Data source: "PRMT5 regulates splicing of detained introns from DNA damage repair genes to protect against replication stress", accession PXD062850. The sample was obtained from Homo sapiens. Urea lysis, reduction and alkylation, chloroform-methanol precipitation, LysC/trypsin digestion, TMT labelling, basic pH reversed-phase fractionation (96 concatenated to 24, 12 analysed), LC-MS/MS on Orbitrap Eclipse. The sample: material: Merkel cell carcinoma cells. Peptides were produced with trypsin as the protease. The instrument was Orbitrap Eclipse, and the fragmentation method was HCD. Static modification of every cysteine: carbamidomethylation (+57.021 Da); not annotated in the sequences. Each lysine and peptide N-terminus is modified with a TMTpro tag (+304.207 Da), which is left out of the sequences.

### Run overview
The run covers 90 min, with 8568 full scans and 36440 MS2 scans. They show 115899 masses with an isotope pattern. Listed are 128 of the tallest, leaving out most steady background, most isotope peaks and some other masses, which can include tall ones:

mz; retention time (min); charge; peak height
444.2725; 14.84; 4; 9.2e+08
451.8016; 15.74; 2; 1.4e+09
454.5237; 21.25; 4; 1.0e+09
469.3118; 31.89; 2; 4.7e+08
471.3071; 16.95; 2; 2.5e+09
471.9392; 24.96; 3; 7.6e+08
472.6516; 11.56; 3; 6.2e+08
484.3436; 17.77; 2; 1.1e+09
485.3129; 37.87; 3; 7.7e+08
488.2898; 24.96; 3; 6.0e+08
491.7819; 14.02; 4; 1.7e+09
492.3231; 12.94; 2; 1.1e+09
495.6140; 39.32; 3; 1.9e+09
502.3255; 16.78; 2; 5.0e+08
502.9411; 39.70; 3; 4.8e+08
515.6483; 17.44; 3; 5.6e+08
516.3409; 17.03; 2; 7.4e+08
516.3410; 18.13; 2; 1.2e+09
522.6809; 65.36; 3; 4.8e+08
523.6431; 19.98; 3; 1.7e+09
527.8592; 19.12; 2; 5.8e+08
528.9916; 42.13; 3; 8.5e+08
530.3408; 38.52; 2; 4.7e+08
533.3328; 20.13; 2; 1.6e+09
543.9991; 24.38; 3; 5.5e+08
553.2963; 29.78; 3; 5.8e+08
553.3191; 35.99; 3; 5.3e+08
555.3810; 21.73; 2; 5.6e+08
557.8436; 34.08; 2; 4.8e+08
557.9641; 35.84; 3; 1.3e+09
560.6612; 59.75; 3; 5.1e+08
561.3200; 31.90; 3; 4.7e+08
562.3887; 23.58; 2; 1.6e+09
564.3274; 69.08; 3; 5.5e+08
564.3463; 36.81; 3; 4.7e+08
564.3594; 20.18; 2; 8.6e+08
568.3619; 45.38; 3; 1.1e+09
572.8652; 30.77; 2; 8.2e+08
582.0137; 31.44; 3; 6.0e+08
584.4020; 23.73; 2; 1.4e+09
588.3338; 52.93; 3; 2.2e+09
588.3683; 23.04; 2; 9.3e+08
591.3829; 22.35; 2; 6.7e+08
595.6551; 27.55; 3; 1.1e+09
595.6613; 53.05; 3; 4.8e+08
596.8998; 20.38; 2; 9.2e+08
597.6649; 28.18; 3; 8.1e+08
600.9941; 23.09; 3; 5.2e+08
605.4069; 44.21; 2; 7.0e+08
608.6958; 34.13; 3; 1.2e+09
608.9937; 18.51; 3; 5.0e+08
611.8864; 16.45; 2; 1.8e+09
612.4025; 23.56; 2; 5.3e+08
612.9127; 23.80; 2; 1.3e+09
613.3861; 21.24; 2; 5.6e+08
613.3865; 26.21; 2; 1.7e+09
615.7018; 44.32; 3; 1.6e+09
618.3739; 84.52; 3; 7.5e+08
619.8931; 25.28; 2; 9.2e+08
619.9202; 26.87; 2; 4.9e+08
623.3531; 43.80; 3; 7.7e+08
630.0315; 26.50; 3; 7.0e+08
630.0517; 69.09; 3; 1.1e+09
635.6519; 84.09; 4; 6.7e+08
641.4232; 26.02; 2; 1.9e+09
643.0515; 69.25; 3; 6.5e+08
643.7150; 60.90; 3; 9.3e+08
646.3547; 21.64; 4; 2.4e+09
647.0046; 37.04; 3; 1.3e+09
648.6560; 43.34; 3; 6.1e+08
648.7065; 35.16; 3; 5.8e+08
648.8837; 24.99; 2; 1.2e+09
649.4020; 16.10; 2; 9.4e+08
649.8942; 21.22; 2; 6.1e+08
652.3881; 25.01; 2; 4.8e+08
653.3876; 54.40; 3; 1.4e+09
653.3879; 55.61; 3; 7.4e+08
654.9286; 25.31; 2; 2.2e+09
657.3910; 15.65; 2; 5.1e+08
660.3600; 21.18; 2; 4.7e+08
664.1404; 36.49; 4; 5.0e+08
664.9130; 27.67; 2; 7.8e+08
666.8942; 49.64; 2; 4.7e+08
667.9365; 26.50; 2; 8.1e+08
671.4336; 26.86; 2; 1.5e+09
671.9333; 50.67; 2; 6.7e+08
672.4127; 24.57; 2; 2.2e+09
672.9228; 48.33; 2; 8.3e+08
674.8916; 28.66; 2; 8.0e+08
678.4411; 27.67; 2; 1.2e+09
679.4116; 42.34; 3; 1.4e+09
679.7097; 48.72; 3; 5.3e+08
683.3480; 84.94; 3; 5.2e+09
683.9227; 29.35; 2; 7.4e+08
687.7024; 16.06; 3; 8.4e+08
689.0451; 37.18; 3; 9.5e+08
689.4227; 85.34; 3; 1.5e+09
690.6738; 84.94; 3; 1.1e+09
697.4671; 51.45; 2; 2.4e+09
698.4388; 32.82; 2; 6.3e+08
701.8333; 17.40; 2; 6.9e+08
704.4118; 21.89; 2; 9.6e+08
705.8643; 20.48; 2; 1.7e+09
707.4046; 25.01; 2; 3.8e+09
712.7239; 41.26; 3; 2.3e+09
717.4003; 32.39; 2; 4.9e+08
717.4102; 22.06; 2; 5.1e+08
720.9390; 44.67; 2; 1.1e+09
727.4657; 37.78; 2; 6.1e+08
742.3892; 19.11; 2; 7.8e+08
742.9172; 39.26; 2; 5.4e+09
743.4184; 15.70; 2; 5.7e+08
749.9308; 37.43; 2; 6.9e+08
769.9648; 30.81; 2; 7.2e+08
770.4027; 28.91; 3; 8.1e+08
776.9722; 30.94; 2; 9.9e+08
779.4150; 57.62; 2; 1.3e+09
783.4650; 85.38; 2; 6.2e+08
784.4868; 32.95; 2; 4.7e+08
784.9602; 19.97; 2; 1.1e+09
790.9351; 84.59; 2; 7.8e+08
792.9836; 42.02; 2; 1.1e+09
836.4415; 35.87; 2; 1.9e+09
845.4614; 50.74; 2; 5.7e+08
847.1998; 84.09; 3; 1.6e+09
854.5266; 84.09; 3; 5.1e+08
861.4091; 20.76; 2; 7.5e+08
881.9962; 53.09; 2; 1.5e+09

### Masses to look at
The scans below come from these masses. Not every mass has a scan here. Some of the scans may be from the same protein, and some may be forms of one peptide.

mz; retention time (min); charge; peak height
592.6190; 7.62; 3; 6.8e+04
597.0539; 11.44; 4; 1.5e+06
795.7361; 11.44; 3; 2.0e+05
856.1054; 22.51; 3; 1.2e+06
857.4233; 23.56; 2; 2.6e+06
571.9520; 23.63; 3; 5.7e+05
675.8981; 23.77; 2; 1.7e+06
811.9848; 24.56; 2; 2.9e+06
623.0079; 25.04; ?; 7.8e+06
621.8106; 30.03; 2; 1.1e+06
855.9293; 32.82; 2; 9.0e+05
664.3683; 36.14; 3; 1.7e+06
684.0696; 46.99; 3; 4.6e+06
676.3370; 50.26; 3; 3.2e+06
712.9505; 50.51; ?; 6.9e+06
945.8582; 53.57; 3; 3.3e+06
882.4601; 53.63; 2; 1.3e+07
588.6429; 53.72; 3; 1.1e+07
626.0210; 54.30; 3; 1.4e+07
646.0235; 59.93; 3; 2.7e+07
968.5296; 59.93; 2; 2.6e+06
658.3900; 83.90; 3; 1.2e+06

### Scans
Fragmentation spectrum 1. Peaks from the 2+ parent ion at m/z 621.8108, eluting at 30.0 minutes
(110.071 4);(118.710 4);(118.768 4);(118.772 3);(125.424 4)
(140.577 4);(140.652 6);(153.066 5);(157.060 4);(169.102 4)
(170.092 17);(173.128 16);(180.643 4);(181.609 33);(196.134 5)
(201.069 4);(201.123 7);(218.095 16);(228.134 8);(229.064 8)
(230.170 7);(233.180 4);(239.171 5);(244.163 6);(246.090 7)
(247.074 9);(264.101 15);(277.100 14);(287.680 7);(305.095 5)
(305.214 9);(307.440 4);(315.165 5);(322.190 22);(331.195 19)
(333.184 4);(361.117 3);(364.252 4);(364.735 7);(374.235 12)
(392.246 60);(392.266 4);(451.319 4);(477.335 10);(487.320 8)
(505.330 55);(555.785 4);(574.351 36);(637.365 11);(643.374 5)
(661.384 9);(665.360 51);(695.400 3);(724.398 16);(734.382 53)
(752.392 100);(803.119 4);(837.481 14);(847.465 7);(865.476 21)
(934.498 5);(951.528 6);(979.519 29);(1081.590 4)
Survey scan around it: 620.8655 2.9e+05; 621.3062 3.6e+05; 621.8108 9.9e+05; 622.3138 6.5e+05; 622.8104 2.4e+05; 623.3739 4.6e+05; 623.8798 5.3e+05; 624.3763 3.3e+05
What each peak is: y2 264.10; b1 392.25; b2 505.33; b3 665.36; b4 752.39; b5 865.48; b6 979.52; y2-H2O 246.09; y2-NH3 247.07; y3-NH3 361.12; b2-H2O 487.32; b4-H2O 734.38; b5-H2O 847.47; a1 364.25; a2 477.34; a3 637.37; a4 724.40; a5 837.48; a6 951.53; int(SL-CO) 173.13; int(SL) 201.12; int(LN) 228.13; int(SLN) 315.17; whole tag 305.21
Interpretation: SLCSLNMN, 0.99
Protein: C-Maf-inducing protein (CMIP, Q8IY22)

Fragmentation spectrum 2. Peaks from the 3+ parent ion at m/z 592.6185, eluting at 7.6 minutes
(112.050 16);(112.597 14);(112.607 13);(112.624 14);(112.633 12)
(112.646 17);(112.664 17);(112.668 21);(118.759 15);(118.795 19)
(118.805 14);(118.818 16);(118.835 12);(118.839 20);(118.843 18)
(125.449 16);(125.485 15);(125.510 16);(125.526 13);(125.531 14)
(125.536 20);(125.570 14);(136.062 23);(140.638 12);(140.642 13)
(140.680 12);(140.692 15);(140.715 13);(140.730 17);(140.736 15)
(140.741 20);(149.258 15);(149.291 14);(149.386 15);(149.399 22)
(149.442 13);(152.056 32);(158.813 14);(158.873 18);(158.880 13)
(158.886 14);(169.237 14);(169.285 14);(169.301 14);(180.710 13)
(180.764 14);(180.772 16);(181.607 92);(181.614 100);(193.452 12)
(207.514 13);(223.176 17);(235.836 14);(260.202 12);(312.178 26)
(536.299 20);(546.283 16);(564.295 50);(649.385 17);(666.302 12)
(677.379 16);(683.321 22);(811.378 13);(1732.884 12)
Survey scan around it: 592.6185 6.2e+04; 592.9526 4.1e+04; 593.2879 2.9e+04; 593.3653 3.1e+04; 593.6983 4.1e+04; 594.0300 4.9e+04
What each peak is: y2 312.18; y5 683.32; y6 811.38; b3 564.30; b4 677.38; y5-NH3 666.30; b3-H2O 546.28; a3 536.30; a4 649.39
Interpretation: DGSLCQQQNEHR, 0.90
Protein: Mitogen-activated protein kinase kinase kinase kinase 3 (MAP4K3, Q8IVH8)

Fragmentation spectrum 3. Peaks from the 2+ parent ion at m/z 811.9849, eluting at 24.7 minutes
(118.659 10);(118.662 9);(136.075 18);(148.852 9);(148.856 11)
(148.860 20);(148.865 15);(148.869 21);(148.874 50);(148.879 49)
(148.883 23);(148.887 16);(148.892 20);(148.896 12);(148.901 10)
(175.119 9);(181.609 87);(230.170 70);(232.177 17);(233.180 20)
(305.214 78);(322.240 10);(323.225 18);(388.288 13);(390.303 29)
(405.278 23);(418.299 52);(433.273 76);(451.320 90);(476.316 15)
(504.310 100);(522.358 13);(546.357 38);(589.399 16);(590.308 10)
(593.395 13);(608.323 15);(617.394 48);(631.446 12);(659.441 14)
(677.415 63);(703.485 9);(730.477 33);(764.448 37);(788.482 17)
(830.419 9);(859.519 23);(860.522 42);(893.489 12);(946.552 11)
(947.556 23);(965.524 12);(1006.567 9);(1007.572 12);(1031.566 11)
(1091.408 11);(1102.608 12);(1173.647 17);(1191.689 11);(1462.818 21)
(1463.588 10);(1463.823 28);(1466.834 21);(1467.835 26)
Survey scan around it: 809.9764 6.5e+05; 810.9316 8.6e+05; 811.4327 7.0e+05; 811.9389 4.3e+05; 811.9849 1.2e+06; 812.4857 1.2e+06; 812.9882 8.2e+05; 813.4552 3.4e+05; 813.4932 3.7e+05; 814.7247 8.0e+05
What each peak is: y1 451.32; y3 677.42; y4 764.45; y5 893.49; y6 1006.57; b1 433.27; b2 504.31; b3 617.39; b4 730.48; b5 859.52; b6 946.55; a1 405.28; a2 476.32; a3 589.40; whole tag 305.21
Interpretation: QAILESPEK, 0.99
Protein: Forkhead box protein P1 (FOXP1, Q9H334)
Likely also present: LQIENEAAK/2 at m/z 812.49, with y2 522.36; b2 546.36; y3 593.40; b3 659.44; b4 788.48; y6 965.52; b6 1031.57; b7 1102.61; b8 1173.65

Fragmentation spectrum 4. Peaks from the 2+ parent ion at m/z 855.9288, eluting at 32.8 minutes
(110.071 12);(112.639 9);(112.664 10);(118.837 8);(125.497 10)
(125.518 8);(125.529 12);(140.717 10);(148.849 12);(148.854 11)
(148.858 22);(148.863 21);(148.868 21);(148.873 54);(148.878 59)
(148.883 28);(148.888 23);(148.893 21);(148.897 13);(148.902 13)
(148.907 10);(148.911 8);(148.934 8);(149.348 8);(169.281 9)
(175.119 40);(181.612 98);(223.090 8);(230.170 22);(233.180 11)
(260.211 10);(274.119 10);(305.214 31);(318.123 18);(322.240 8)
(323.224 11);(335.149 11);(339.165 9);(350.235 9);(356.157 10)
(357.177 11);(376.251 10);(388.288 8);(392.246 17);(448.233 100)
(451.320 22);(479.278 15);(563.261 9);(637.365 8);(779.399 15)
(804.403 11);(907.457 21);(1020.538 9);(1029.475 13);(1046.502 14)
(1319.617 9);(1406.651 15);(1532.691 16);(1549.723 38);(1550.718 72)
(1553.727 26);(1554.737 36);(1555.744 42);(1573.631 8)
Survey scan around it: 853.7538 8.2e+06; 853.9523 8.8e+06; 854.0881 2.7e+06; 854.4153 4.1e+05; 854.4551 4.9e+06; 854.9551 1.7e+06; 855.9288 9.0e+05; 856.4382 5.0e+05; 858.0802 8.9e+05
What each peak is: y1 175.12; y2 335.15; y3 448.23; y4 563.26; y6 804.40; y8 1046.50; y10 1319.62; b1 392.25; b2 479.28; b4 779.40; b5 907.46; b6 1020.54; y2-NH3 318.12; y8-NH3 1029.48; a3 637.37; int(LQD) 357.18; whole tag 305.21
Interpretation: SSWNQLQDLCR, 0.99
Protein: Histone-lysine N-methyltransferase SUV39H1 (SUV39H1, O43463)

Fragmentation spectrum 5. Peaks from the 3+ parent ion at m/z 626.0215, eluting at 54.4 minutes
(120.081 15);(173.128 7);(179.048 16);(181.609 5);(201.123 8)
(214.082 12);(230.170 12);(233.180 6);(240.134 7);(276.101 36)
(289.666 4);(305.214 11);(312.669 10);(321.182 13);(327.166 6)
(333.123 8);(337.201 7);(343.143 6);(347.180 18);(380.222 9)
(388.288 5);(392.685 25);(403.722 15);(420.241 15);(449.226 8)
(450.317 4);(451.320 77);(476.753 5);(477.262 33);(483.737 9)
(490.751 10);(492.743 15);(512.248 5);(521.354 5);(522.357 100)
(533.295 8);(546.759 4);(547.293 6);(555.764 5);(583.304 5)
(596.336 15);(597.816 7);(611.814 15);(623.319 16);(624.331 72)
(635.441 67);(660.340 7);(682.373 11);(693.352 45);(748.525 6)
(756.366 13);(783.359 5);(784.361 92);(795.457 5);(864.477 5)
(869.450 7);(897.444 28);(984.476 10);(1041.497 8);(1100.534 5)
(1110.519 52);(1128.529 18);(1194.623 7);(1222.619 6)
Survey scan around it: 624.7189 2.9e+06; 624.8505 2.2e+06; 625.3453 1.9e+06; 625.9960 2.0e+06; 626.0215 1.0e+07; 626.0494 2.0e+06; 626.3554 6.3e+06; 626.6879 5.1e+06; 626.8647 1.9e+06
What each peak is: y1 451.32; y2 522.36; y3 635.44; y4 748.53; b1 420.24; b2 477.26; b3 624.33; b4 784.36; b5 897.44; b6 984.48; b7 1041.50; b8 1128.53; b8-H2O 1110.52; a3 596.34; a4 756.37; a5 869.45; a8 1100.53; int(LS-CO) 173.13; int(LS) 201.12; immonium F 120.08; whole tag 305.21
Interpretation: DGFCLSGSILAK, 0.99
Protein: Oxysterol-binding protein-related protein 8 (OSBPL8, Q9BZF1)

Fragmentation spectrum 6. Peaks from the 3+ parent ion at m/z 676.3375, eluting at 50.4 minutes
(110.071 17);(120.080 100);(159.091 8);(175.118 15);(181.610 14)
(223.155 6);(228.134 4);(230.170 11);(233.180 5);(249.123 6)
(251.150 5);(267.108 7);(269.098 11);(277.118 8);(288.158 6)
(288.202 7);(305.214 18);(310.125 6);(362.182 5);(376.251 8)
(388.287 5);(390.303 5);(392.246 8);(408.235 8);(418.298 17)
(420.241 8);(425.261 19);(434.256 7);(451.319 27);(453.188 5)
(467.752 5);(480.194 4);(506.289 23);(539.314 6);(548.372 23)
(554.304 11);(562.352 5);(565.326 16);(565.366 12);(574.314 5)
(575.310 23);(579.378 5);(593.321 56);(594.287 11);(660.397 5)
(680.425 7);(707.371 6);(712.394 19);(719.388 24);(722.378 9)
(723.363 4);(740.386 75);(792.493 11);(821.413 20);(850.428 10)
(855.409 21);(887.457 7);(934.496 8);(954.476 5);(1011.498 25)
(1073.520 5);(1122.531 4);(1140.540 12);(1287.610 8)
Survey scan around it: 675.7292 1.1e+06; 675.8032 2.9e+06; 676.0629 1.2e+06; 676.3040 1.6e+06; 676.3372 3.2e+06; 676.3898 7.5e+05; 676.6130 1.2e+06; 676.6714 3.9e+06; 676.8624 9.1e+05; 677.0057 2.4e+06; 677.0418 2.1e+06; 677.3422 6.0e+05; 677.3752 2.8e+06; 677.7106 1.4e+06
What each peak is: y1 175.12; y2 288.20; y3 425.26; y4 554.30; y6 855.41; y7 954.48; y8 1011.50; y9 1140.54; b1 392.25; b2 506.29; b3 593.32; b4 740.39; b5 887.46; b7 1073.52; b9 1287.61; y3-NH3 408.24; y5-NH3^2 362.18; y9-H2O 1122.53; b3-H2O 575.31; b4-H2O 722.38; b4-NH3 723.36; a3 565.33; a4 712.39; int(HI-CO) 223.16; int(FE-CO) 249.12; int(HI) 251.15; int(EH) 267.11; int(FE) 277.12; int(WEH) 453.19; immonium H 110.07; immonium F 120.08; immonium W 159.09; whole tag 305.21
Interpretation: SNSFFEGVDWEHIR, 0.99
Protein: Serine/threonine-protein kinase 38 (STK38, Q15208)

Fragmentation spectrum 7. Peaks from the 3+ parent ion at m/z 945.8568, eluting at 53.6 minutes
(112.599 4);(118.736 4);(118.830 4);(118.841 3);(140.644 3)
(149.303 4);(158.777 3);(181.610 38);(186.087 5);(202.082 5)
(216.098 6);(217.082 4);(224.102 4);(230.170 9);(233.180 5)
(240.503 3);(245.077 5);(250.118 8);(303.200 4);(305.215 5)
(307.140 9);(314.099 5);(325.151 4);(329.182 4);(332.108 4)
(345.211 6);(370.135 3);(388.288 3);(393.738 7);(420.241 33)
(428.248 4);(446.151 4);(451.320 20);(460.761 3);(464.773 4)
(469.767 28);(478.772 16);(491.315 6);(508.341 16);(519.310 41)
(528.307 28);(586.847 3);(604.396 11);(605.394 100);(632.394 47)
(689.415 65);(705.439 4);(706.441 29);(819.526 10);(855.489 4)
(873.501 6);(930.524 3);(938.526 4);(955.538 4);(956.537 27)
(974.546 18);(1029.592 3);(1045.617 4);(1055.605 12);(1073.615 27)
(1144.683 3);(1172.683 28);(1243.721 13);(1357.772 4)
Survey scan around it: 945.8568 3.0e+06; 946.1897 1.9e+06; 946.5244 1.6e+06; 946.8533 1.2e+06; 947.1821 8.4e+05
What each peak is: y1 451.32; y2 508.34; y3 605.39; y3^2 303.20; y4 706.44; y5 819.53; b1 420.24; b2 519.31; b3 632.39; b4 689.42; b6 873.50; b7 974.55; b8 1073.62; b9 1172.68; b10 1243.72; b11 1357.77; y4-NH3^2 345.21; b6-H2O 855.49; b7-H2O 956.54; b8-H2O 1055.61; a2 491.32; a3 604.40; a8 1045.62; a9 1144.68; int(AN) 186.09; int(NS) 202.08; int(SQ) 216.10; int(ES) 217.08; int(DE) 245.08; int(SDE-H2O) 314.10; int(SQL) 329.18; int(SDE) 332.11; int(NSDE) 446.15; whole tag 305.22
Interpretation: DVLGPSTVVANSDESQLLTPGK, 0.99
Protein: Oxysterol-binding protein-related protein 8 (OSBPL8, Q9BZF1)

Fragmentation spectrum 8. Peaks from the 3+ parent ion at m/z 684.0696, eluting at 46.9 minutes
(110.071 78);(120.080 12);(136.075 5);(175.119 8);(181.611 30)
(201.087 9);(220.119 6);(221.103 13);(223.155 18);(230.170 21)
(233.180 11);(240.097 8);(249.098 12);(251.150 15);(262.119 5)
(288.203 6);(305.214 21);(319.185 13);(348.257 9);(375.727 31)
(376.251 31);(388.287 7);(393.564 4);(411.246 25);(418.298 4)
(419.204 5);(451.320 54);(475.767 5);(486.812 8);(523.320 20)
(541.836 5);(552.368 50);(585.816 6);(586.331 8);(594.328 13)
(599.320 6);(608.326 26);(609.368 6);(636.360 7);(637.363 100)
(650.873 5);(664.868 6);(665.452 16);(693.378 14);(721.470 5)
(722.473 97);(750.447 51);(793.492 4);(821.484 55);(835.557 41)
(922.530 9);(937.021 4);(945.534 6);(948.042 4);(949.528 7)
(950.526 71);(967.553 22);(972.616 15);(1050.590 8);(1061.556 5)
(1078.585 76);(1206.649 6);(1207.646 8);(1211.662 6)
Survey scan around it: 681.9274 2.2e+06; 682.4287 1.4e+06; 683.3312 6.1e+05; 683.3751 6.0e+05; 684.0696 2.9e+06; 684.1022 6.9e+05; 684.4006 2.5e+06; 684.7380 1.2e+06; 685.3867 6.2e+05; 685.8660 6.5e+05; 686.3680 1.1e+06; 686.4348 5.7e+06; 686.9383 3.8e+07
What each peak is: y1 451.32; y2 552.37; y3 665.45; y4 722.47; y5 835.56; y6 972.62; y6^2 486.81; b1 376.25; b2 523.32; b3 637.36; b4 750.45; b5 821.48; b6 950.53; b7 1078.59; b8^2 608.33; b9^2 664.87; b10^2 693.38; y7-H2O^2 541.84; b7-NH3 1061.56; b8-H2O^2 599.32; a1 348.26; a3 609.37; a5 793.49; a6 922.53; a7 1050.59; int(AE) 201.09; int(HL-CO) 223.16; int(HL) 251.15; int(FN) 262.12; immonium H 110.07; immonium F 120.08; whole tag 305.21
Interpretation: AFNLAEQHLGLTK, 0.99
Protein: Spectrin beta chain, non-erythrocytic 1 (SPTBN1, Q01082)

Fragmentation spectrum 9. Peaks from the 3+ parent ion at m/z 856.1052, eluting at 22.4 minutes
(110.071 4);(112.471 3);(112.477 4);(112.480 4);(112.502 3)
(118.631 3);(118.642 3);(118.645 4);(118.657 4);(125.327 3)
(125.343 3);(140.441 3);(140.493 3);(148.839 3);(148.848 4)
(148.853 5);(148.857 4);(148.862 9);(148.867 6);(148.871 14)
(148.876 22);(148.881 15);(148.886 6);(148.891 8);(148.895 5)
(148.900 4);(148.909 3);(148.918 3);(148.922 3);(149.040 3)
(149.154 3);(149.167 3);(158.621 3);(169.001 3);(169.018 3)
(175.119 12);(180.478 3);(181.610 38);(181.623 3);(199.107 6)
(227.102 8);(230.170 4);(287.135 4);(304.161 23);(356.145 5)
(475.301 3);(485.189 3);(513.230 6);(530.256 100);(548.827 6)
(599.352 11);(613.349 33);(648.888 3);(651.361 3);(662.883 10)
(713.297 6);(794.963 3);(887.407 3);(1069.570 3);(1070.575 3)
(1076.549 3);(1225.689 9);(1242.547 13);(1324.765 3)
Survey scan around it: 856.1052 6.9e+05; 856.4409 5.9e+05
What each peak is: y1 175.12; y2 304.16; y4 530.26; y7 887.41; y10 1242.55; b4^2 548.83; b5 1225.69; b5^2 613.35; b6 1324.77; b6^2 662.88; y2-NH3 287.14; y4-NH3 513.23; b3-H2O^2 475.30; int(PE-CO) 199.11; int(PE) 227.10; int(PEE) 356.15; int(PEEE) 485.19; int(PEEELD) 713.30
Interpretation: KTEEEVPEEELDPEER, 0.90
Protein: AT-rich interactive domain-containing protein 4A (ARID4A, P29374)

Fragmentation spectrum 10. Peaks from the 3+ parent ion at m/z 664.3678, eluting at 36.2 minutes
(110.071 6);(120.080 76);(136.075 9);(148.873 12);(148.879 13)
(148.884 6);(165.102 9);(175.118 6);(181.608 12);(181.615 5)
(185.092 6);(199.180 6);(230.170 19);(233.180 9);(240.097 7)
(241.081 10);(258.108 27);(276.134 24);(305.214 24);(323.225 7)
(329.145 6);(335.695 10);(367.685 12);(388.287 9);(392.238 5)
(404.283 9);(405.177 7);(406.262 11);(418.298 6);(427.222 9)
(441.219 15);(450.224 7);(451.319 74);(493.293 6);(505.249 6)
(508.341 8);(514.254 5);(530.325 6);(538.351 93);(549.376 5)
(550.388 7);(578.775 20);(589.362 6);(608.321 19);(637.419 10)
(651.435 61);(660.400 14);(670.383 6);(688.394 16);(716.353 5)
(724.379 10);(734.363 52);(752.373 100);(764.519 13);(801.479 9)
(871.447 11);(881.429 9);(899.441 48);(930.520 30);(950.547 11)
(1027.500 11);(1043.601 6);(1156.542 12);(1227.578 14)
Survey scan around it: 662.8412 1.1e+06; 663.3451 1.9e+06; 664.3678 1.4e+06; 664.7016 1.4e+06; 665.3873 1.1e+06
What each peak is: y1 451.32; y2 538.35; y3 651.44; y4 764.52; b1 406.26; b2 493.29; b3 608.32; b5 752.37; b6 899.44; b7 1027.50; b8 1156.54; b9 1227.58; b5-H2O 734.36; b6-H2O 881.43; a5 724.38; a6 871.45; int(QE-H2O) 240.10; int(QE) 258.11; int(FQ) 276.13; int(QEA) 329.15; int(FQE) 405.18; immonium F 120.08; whole tag 305.21
Interpretation: TSDGSFQEAIISK, 0.99
Protein: AT-rich interactive domain-containing protein 4A (ARID4A, P29374)

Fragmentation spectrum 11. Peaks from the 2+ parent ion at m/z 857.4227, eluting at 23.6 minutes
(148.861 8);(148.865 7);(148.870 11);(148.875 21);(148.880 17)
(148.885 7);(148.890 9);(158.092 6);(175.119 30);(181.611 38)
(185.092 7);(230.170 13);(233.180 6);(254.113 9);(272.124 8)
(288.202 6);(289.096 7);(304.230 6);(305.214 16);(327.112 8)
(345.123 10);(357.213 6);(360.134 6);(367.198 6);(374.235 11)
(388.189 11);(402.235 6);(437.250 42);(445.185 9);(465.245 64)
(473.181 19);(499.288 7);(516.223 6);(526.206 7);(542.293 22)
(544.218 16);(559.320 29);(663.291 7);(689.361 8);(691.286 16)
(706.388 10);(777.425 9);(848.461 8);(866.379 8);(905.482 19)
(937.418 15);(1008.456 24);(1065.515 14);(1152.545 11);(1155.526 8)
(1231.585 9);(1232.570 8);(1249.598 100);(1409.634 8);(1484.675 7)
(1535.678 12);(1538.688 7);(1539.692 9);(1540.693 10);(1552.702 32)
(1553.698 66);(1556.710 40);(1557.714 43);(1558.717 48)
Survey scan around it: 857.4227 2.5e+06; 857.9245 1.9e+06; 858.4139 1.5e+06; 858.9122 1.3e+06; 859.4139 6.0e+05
What each peak is: y1 175.12; y2 288.20; y5 559.32; y6 706.39; y7 777.43; y8 848.46; y9 905.48; y10 1065.52; y11 1152.55; y12 1249.60; b1 465.25; b5 866.38; b6 937.42; b7 1008.46; b8 1155.53; y1-NH3 158.09; y5-NH3 542.29; y6-NH3 689.36; y12-H2O 1231.59; y12-NH3 1232.57; a1 437.25; int(PS) 185.09; int(PSS-H2O) 254.11; int(PSS) 272.12; int(CGA) 289.10; int(PSC-H2O) 327.11; int(PSC) 345.12; int(CGAA) 360.13; int(PSCGA) 473.18; int(PSCGAA) 544.22; whole tag 305.21
Interpretation: CPSCGAAFPSSLR, 0.99
Protein: Zinc finger protein 574 (ZNF574, Q6ZN55)

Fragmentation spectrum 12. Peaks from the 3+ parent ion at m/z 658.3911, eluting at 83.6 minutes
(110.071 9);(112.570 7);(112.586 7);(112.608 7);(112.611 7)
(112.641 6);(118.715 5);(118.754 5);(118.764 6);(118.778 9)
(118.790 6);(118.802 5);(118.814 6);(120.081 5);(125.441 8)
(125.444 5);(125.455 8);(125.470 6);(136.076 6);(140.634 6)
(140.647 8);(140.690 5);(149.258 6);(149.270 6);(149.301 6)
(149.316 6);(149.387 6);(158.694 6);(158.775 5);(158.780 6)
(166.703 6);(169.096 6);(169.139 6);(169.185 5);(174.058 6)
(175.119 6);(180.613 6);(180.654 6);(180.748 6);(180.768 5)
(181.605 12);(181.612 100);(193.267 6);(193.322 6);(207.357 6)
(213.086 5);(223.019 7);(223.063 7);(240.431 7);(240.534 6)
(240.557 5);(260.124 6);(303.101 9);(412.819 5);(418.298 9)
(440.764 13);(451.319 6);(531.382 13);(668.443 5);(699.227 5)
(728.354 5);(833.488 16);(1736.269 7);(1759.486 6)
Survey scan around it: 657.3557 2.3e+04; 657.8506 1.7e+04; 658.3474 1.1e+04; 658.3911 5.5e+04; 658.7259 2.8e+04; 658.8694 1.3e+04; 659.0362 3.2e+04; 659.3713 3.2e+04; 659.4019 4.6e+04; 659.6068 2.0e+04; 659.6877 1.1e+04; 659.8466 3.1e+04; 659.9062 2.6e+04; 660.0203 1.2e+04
What each peak is: none
Interpretation: no confident match

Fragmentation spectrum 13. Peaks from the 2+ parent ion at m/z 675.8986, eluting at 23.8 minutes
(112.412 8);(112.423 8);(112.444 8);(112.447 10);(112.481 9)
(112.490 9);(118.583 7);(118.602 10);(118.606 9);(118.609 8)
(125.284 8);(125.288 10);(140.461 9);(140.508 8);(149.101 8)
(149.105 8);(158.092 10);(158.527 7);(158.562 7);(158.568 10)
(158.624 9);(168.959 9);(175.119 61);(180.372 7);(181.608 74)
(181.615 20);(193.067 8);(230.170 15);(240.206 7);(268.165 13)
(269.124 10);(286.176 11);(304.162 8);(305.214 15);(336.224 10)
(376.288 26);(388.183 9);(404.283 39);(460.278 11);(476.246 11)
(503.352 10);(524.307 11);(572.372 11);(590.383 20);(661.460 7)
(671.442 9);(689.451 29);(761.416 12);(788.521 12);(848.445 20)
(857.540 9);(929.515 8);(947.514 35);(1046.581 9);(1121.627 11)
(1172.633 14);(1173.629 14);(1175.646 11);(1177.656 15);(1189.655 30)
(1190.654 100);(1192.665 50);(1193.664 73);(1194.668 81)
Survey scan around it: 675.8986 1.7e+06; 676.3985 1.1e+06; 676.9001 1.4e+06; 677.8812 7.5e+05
What each peak is: y1 175.12; y2 304.16; y4 476.25; y7 761.42; y8 848.45; y9 947.51; b1 404.28; b2 503.35; b3 590.38; b4 689.45; b5 788.52; y1-NH3 158.09; y3-NH3 388.18; b3-H2O 572.37; b4-H2O 671.44; b6-H2O 857.54; a1 376.29; a4 661.46; int(VSV-H2O) 268.17; int(VSV) 286.18; whole tag 305.21
Interpretation: VVSVVSATER, 0.99
Protein: AT-rich interactive domain-containing protein 4A (ARID4A, P29374)

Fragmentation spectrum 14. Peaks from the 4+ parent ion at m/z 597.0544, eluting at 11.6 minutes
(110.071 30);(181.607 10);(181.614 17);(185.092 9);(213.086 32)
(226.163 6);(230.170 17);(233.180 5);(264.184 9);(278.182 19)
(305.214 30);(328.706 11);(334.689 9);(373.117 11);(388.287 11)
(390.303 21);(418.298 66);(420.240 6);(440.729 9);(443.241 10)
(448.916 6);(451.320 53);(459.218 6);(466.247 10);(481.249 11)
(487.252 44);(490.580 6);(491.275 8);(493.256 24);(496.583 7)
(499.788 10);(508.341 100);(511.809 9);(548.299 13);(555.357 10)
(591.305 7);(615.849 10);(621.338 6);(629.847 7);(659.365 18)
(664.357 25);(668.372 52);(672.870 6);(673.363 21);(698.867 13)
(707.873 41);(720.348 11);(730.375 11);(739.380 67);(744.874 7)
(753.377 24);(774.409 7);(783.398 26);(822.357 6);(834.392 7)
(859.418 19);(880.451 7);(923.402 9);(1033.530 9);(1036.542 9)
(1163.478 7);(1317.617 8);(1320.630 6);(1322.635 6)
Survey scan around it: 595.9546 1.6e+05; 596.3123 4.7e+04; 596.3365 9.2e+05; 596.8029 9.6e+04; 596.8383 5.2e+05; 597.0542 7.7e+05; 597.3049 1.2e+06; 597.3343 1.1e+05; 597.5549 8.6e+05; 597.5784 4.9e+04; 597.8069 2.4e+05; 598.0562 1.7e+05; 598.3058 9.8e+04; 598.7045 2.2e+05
What each peak is: y1 451.32; y1^2 226.16; y2 508.34; y3 668.37; y3^2 334.69; y4 783.40; y5 880.45; y5^2 440.73; b1 418.30; b2 555.36; b2^2 278.18; b3^2 328.71; b6^2 499.79; b8^2 629.85; b9^2 673.36; b10^2 753.38; b12^2 859.42; b6-NH3^2 491.28; b8-NH3^2 621.34; b9-H2O^2 664.36; a1 390.30; int(PD-CO) 185.09; int(PD) 213.09; int(CPD) 373.12; immonium H 110.07; whole tag 305.21
Interpretation: IHTGERPYSCPDCGK, 0.99
Protein: Zinc finger protein 574 (ZNF574, Q6ZN55)

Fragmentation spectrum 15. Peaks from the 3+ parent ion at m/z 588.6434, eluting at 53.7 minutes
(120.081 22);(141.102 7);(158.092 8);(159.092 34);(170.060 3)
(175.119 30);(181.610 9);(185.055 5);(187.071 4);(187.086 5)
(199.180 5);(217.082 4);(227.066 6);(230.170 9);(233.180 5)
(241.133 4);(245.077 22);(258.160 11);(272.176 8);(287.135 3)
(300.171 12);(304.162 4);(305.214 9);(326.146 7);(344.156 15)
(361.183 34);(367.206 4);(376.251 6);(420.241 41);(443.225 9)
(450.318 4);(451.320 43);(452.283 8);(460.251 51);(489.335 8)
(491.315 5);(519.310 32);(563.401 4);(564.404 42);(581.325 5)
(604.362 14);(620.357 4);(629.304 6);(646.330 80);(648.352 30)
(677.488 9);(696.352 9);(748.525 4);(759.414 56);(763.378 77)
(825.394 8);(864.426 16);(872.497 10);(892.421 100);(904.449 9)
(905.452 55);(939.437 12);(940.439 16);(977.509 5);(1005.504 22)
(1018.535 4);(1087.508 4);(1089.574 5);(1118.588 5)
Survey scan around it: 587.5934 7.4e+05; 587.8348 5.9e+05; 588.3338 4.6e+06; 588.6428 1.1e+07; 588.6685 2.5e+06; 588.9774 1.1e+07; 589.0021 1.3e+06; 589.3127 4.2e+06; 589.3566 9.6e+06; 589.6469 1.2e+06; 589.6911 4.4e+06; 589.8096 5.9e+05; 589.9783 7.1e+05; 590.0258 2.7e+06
What each peak is: y1 175.12; y2 304.16; y3 361.18; y4 460.25; y5 646.33; y6 759.41; y7 872.50; b1 420.24; b2 519.31; b3 648.35; b4 763.38; b5 892.42; b6 1005.50; b7 1118.59; y1-NH3 158.09; y2-NH3 287.14; y3-NH3 344.16; y4-NH3 443.23; y5-NH3 629.30; a2 491.32; a3 620.36; a5 864.43; a6 977.51; int(GE) 187.07; int(ED-CO) 217.08; int(ED-H2O) 227.07; int(ED) 245.08; int(LW-CO) 272.18; int(LW) 300.17; immonium W 159.09; whole tag 305.21
Interpretation: DVEDEILWVGER, 0.99
Protein: Spectrin beta chain, non-erythrocytic 1 (SPTBN1, Q01082)
Likely also present: ALDEGDIALLK/3 at m/z 589.36, with y1 451.32; b2 489.34; y2 564.40; b3 604.36; y3 677.49; y4 748.53; b6 905.45; b7 1018.54; b8 1089.57

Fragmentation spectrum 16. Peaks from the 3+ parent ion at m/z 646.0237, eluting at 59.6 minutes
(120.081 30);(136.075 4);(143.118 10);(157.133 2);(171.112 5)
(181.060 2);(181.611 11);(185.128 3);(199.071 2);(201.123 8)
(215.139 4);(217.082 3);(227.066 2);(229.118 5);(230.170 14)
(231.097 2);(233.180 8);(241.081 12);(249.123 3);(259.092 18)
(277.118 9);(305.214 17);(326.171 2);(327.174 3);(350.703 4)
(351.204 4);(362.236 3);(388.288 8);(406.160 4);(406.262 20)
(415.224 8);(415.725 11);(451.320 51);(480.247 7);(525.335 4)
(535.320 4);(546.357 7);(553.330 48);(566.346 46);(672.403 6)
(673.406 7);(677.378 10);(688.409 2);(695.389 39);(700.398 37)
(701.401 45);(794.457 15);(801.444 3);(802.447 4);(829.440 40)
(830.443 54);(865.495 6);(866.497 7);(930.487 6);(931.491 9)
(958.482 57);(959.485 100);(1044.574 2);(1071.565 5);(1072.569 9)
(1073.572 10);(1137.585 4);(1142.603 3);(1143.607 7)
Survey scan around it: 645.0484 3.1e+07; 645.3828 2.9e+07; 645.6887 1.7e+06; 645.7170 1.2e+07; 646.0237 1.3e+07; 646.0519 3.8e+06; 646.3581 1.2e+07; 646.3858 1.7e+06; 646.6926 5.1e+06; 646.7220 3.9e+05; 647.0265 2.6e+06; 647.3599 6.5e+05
What each peak is: y1 451.32; y2 566.35; y3 695.39; y4 794.46; y5 865.50; b1 406.26; b2 553.33; b3 700.40; b4 829.44; b5 958.48; b6 1071.57; b7 1142.60; y3-H2O 677.38; b2-H2O 535.32; a2 525.34; a3 672.40; a4 801.44; a5 930.49; int(AV-CO) 143.12; int(LA-CO) 157.13; int(AV) 171.11; int(LA) 185.13; int(VE-CO) 201.12; int(VE) 229.12; int(EE-CO) 231.10; int(EE-H2O) 241.08; int(FE-CO) 249.12; int(EE) 259.09; int(FE) 277.12; int(FEE) 406.16; immonium F 120.08; whole tag 305.21
Interpretation: TFFEELAVEDK, 0.99
Protein: ATP-binding cassette sub-family F member 1 (ABCF1, Q8NE71)

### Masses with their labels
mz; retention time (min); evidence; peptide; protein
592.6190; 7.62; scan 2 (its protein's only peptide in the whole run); DGSLCQQQNEHR; MAP4K3 (rests on one peptide)
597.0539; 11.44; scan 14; IHTGERPYSCPDCGK; ZNF574
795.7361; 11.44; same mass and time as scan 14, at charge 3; IHTGERPYSCPDCGK; ZNF574
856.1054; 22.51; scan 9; KTEEEVPEEELDPEER; ARID4A
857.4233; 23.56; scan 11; CPSCGAAFPSSLR; ZNF574
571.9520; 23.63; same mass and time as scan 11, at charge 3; CPSCGAAFPSSLR; ZNF574
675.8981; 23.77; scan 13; VVSVVSATER; ARID4A
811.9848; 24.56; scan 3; QAILESPEK; FOXP1
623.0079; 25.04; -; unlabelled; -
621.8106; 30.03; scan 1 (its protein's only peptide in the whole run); SLCSLNMN; CMIP (rests on one peptide)
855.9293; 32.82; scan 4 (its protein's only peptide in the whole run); SSWNQLQDLCR; SUV39H1 (rests on one peptide)
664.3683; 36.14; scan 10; TSDGSFQEAIISK; ARID4A
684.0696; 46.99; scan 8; AFNLAEQHLGLTK; SPTBN1
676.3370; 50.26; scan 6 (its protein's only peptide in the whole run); SNSFFEGVDWEHIR; STK38 (rests on one peptide)
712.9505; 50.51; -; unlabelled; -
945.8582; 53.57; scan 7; DVLGPSTVVANSDESQLLTPGK; OSBPL8
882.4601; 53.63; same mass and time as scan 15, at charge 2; DVEDEILWVGER; SPTBN1
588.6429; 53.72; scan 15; DVEDEILWVGER; SPTBN1
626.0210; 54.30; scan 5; DGFCLSGSILAK; OSBPL8
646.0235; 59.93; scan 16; TFFEELAVEDK; ABCF1
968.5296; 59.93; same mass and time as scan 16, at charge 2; TFFEELAVEDK; ABCF1
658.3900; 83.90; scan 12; unlabelled; -

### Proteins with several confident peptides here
- Scans 5 and 7: 2 peptides of Oxysterol-binding protein-related protein 8 (OSBPL8, Q9BZF1). These scans cover residues 21-42 and 528-539 of its 889 residues.
- Scans 8 and 15: 2 peptides of Spectrin beta chain, non-erythrocytic 1 (SPTBN1, Q01082). These scans cover residues 237-249 and 1493-1504 of its 2364 residues.
- Scans 9, 10 and 13: 3 peptides of AT-rich interactive domain-containing protein 4A (ARID4A, P29374). These scans cover residues 70-82, 178-187 and 297-312 of its 1257 residues.
- Scans 11 and 14: 2 peptides of Zinc finger protein 574 (ZNF574, Q6ZN55). These scans cover residues 638-650 and 815-829 of its 896 residues.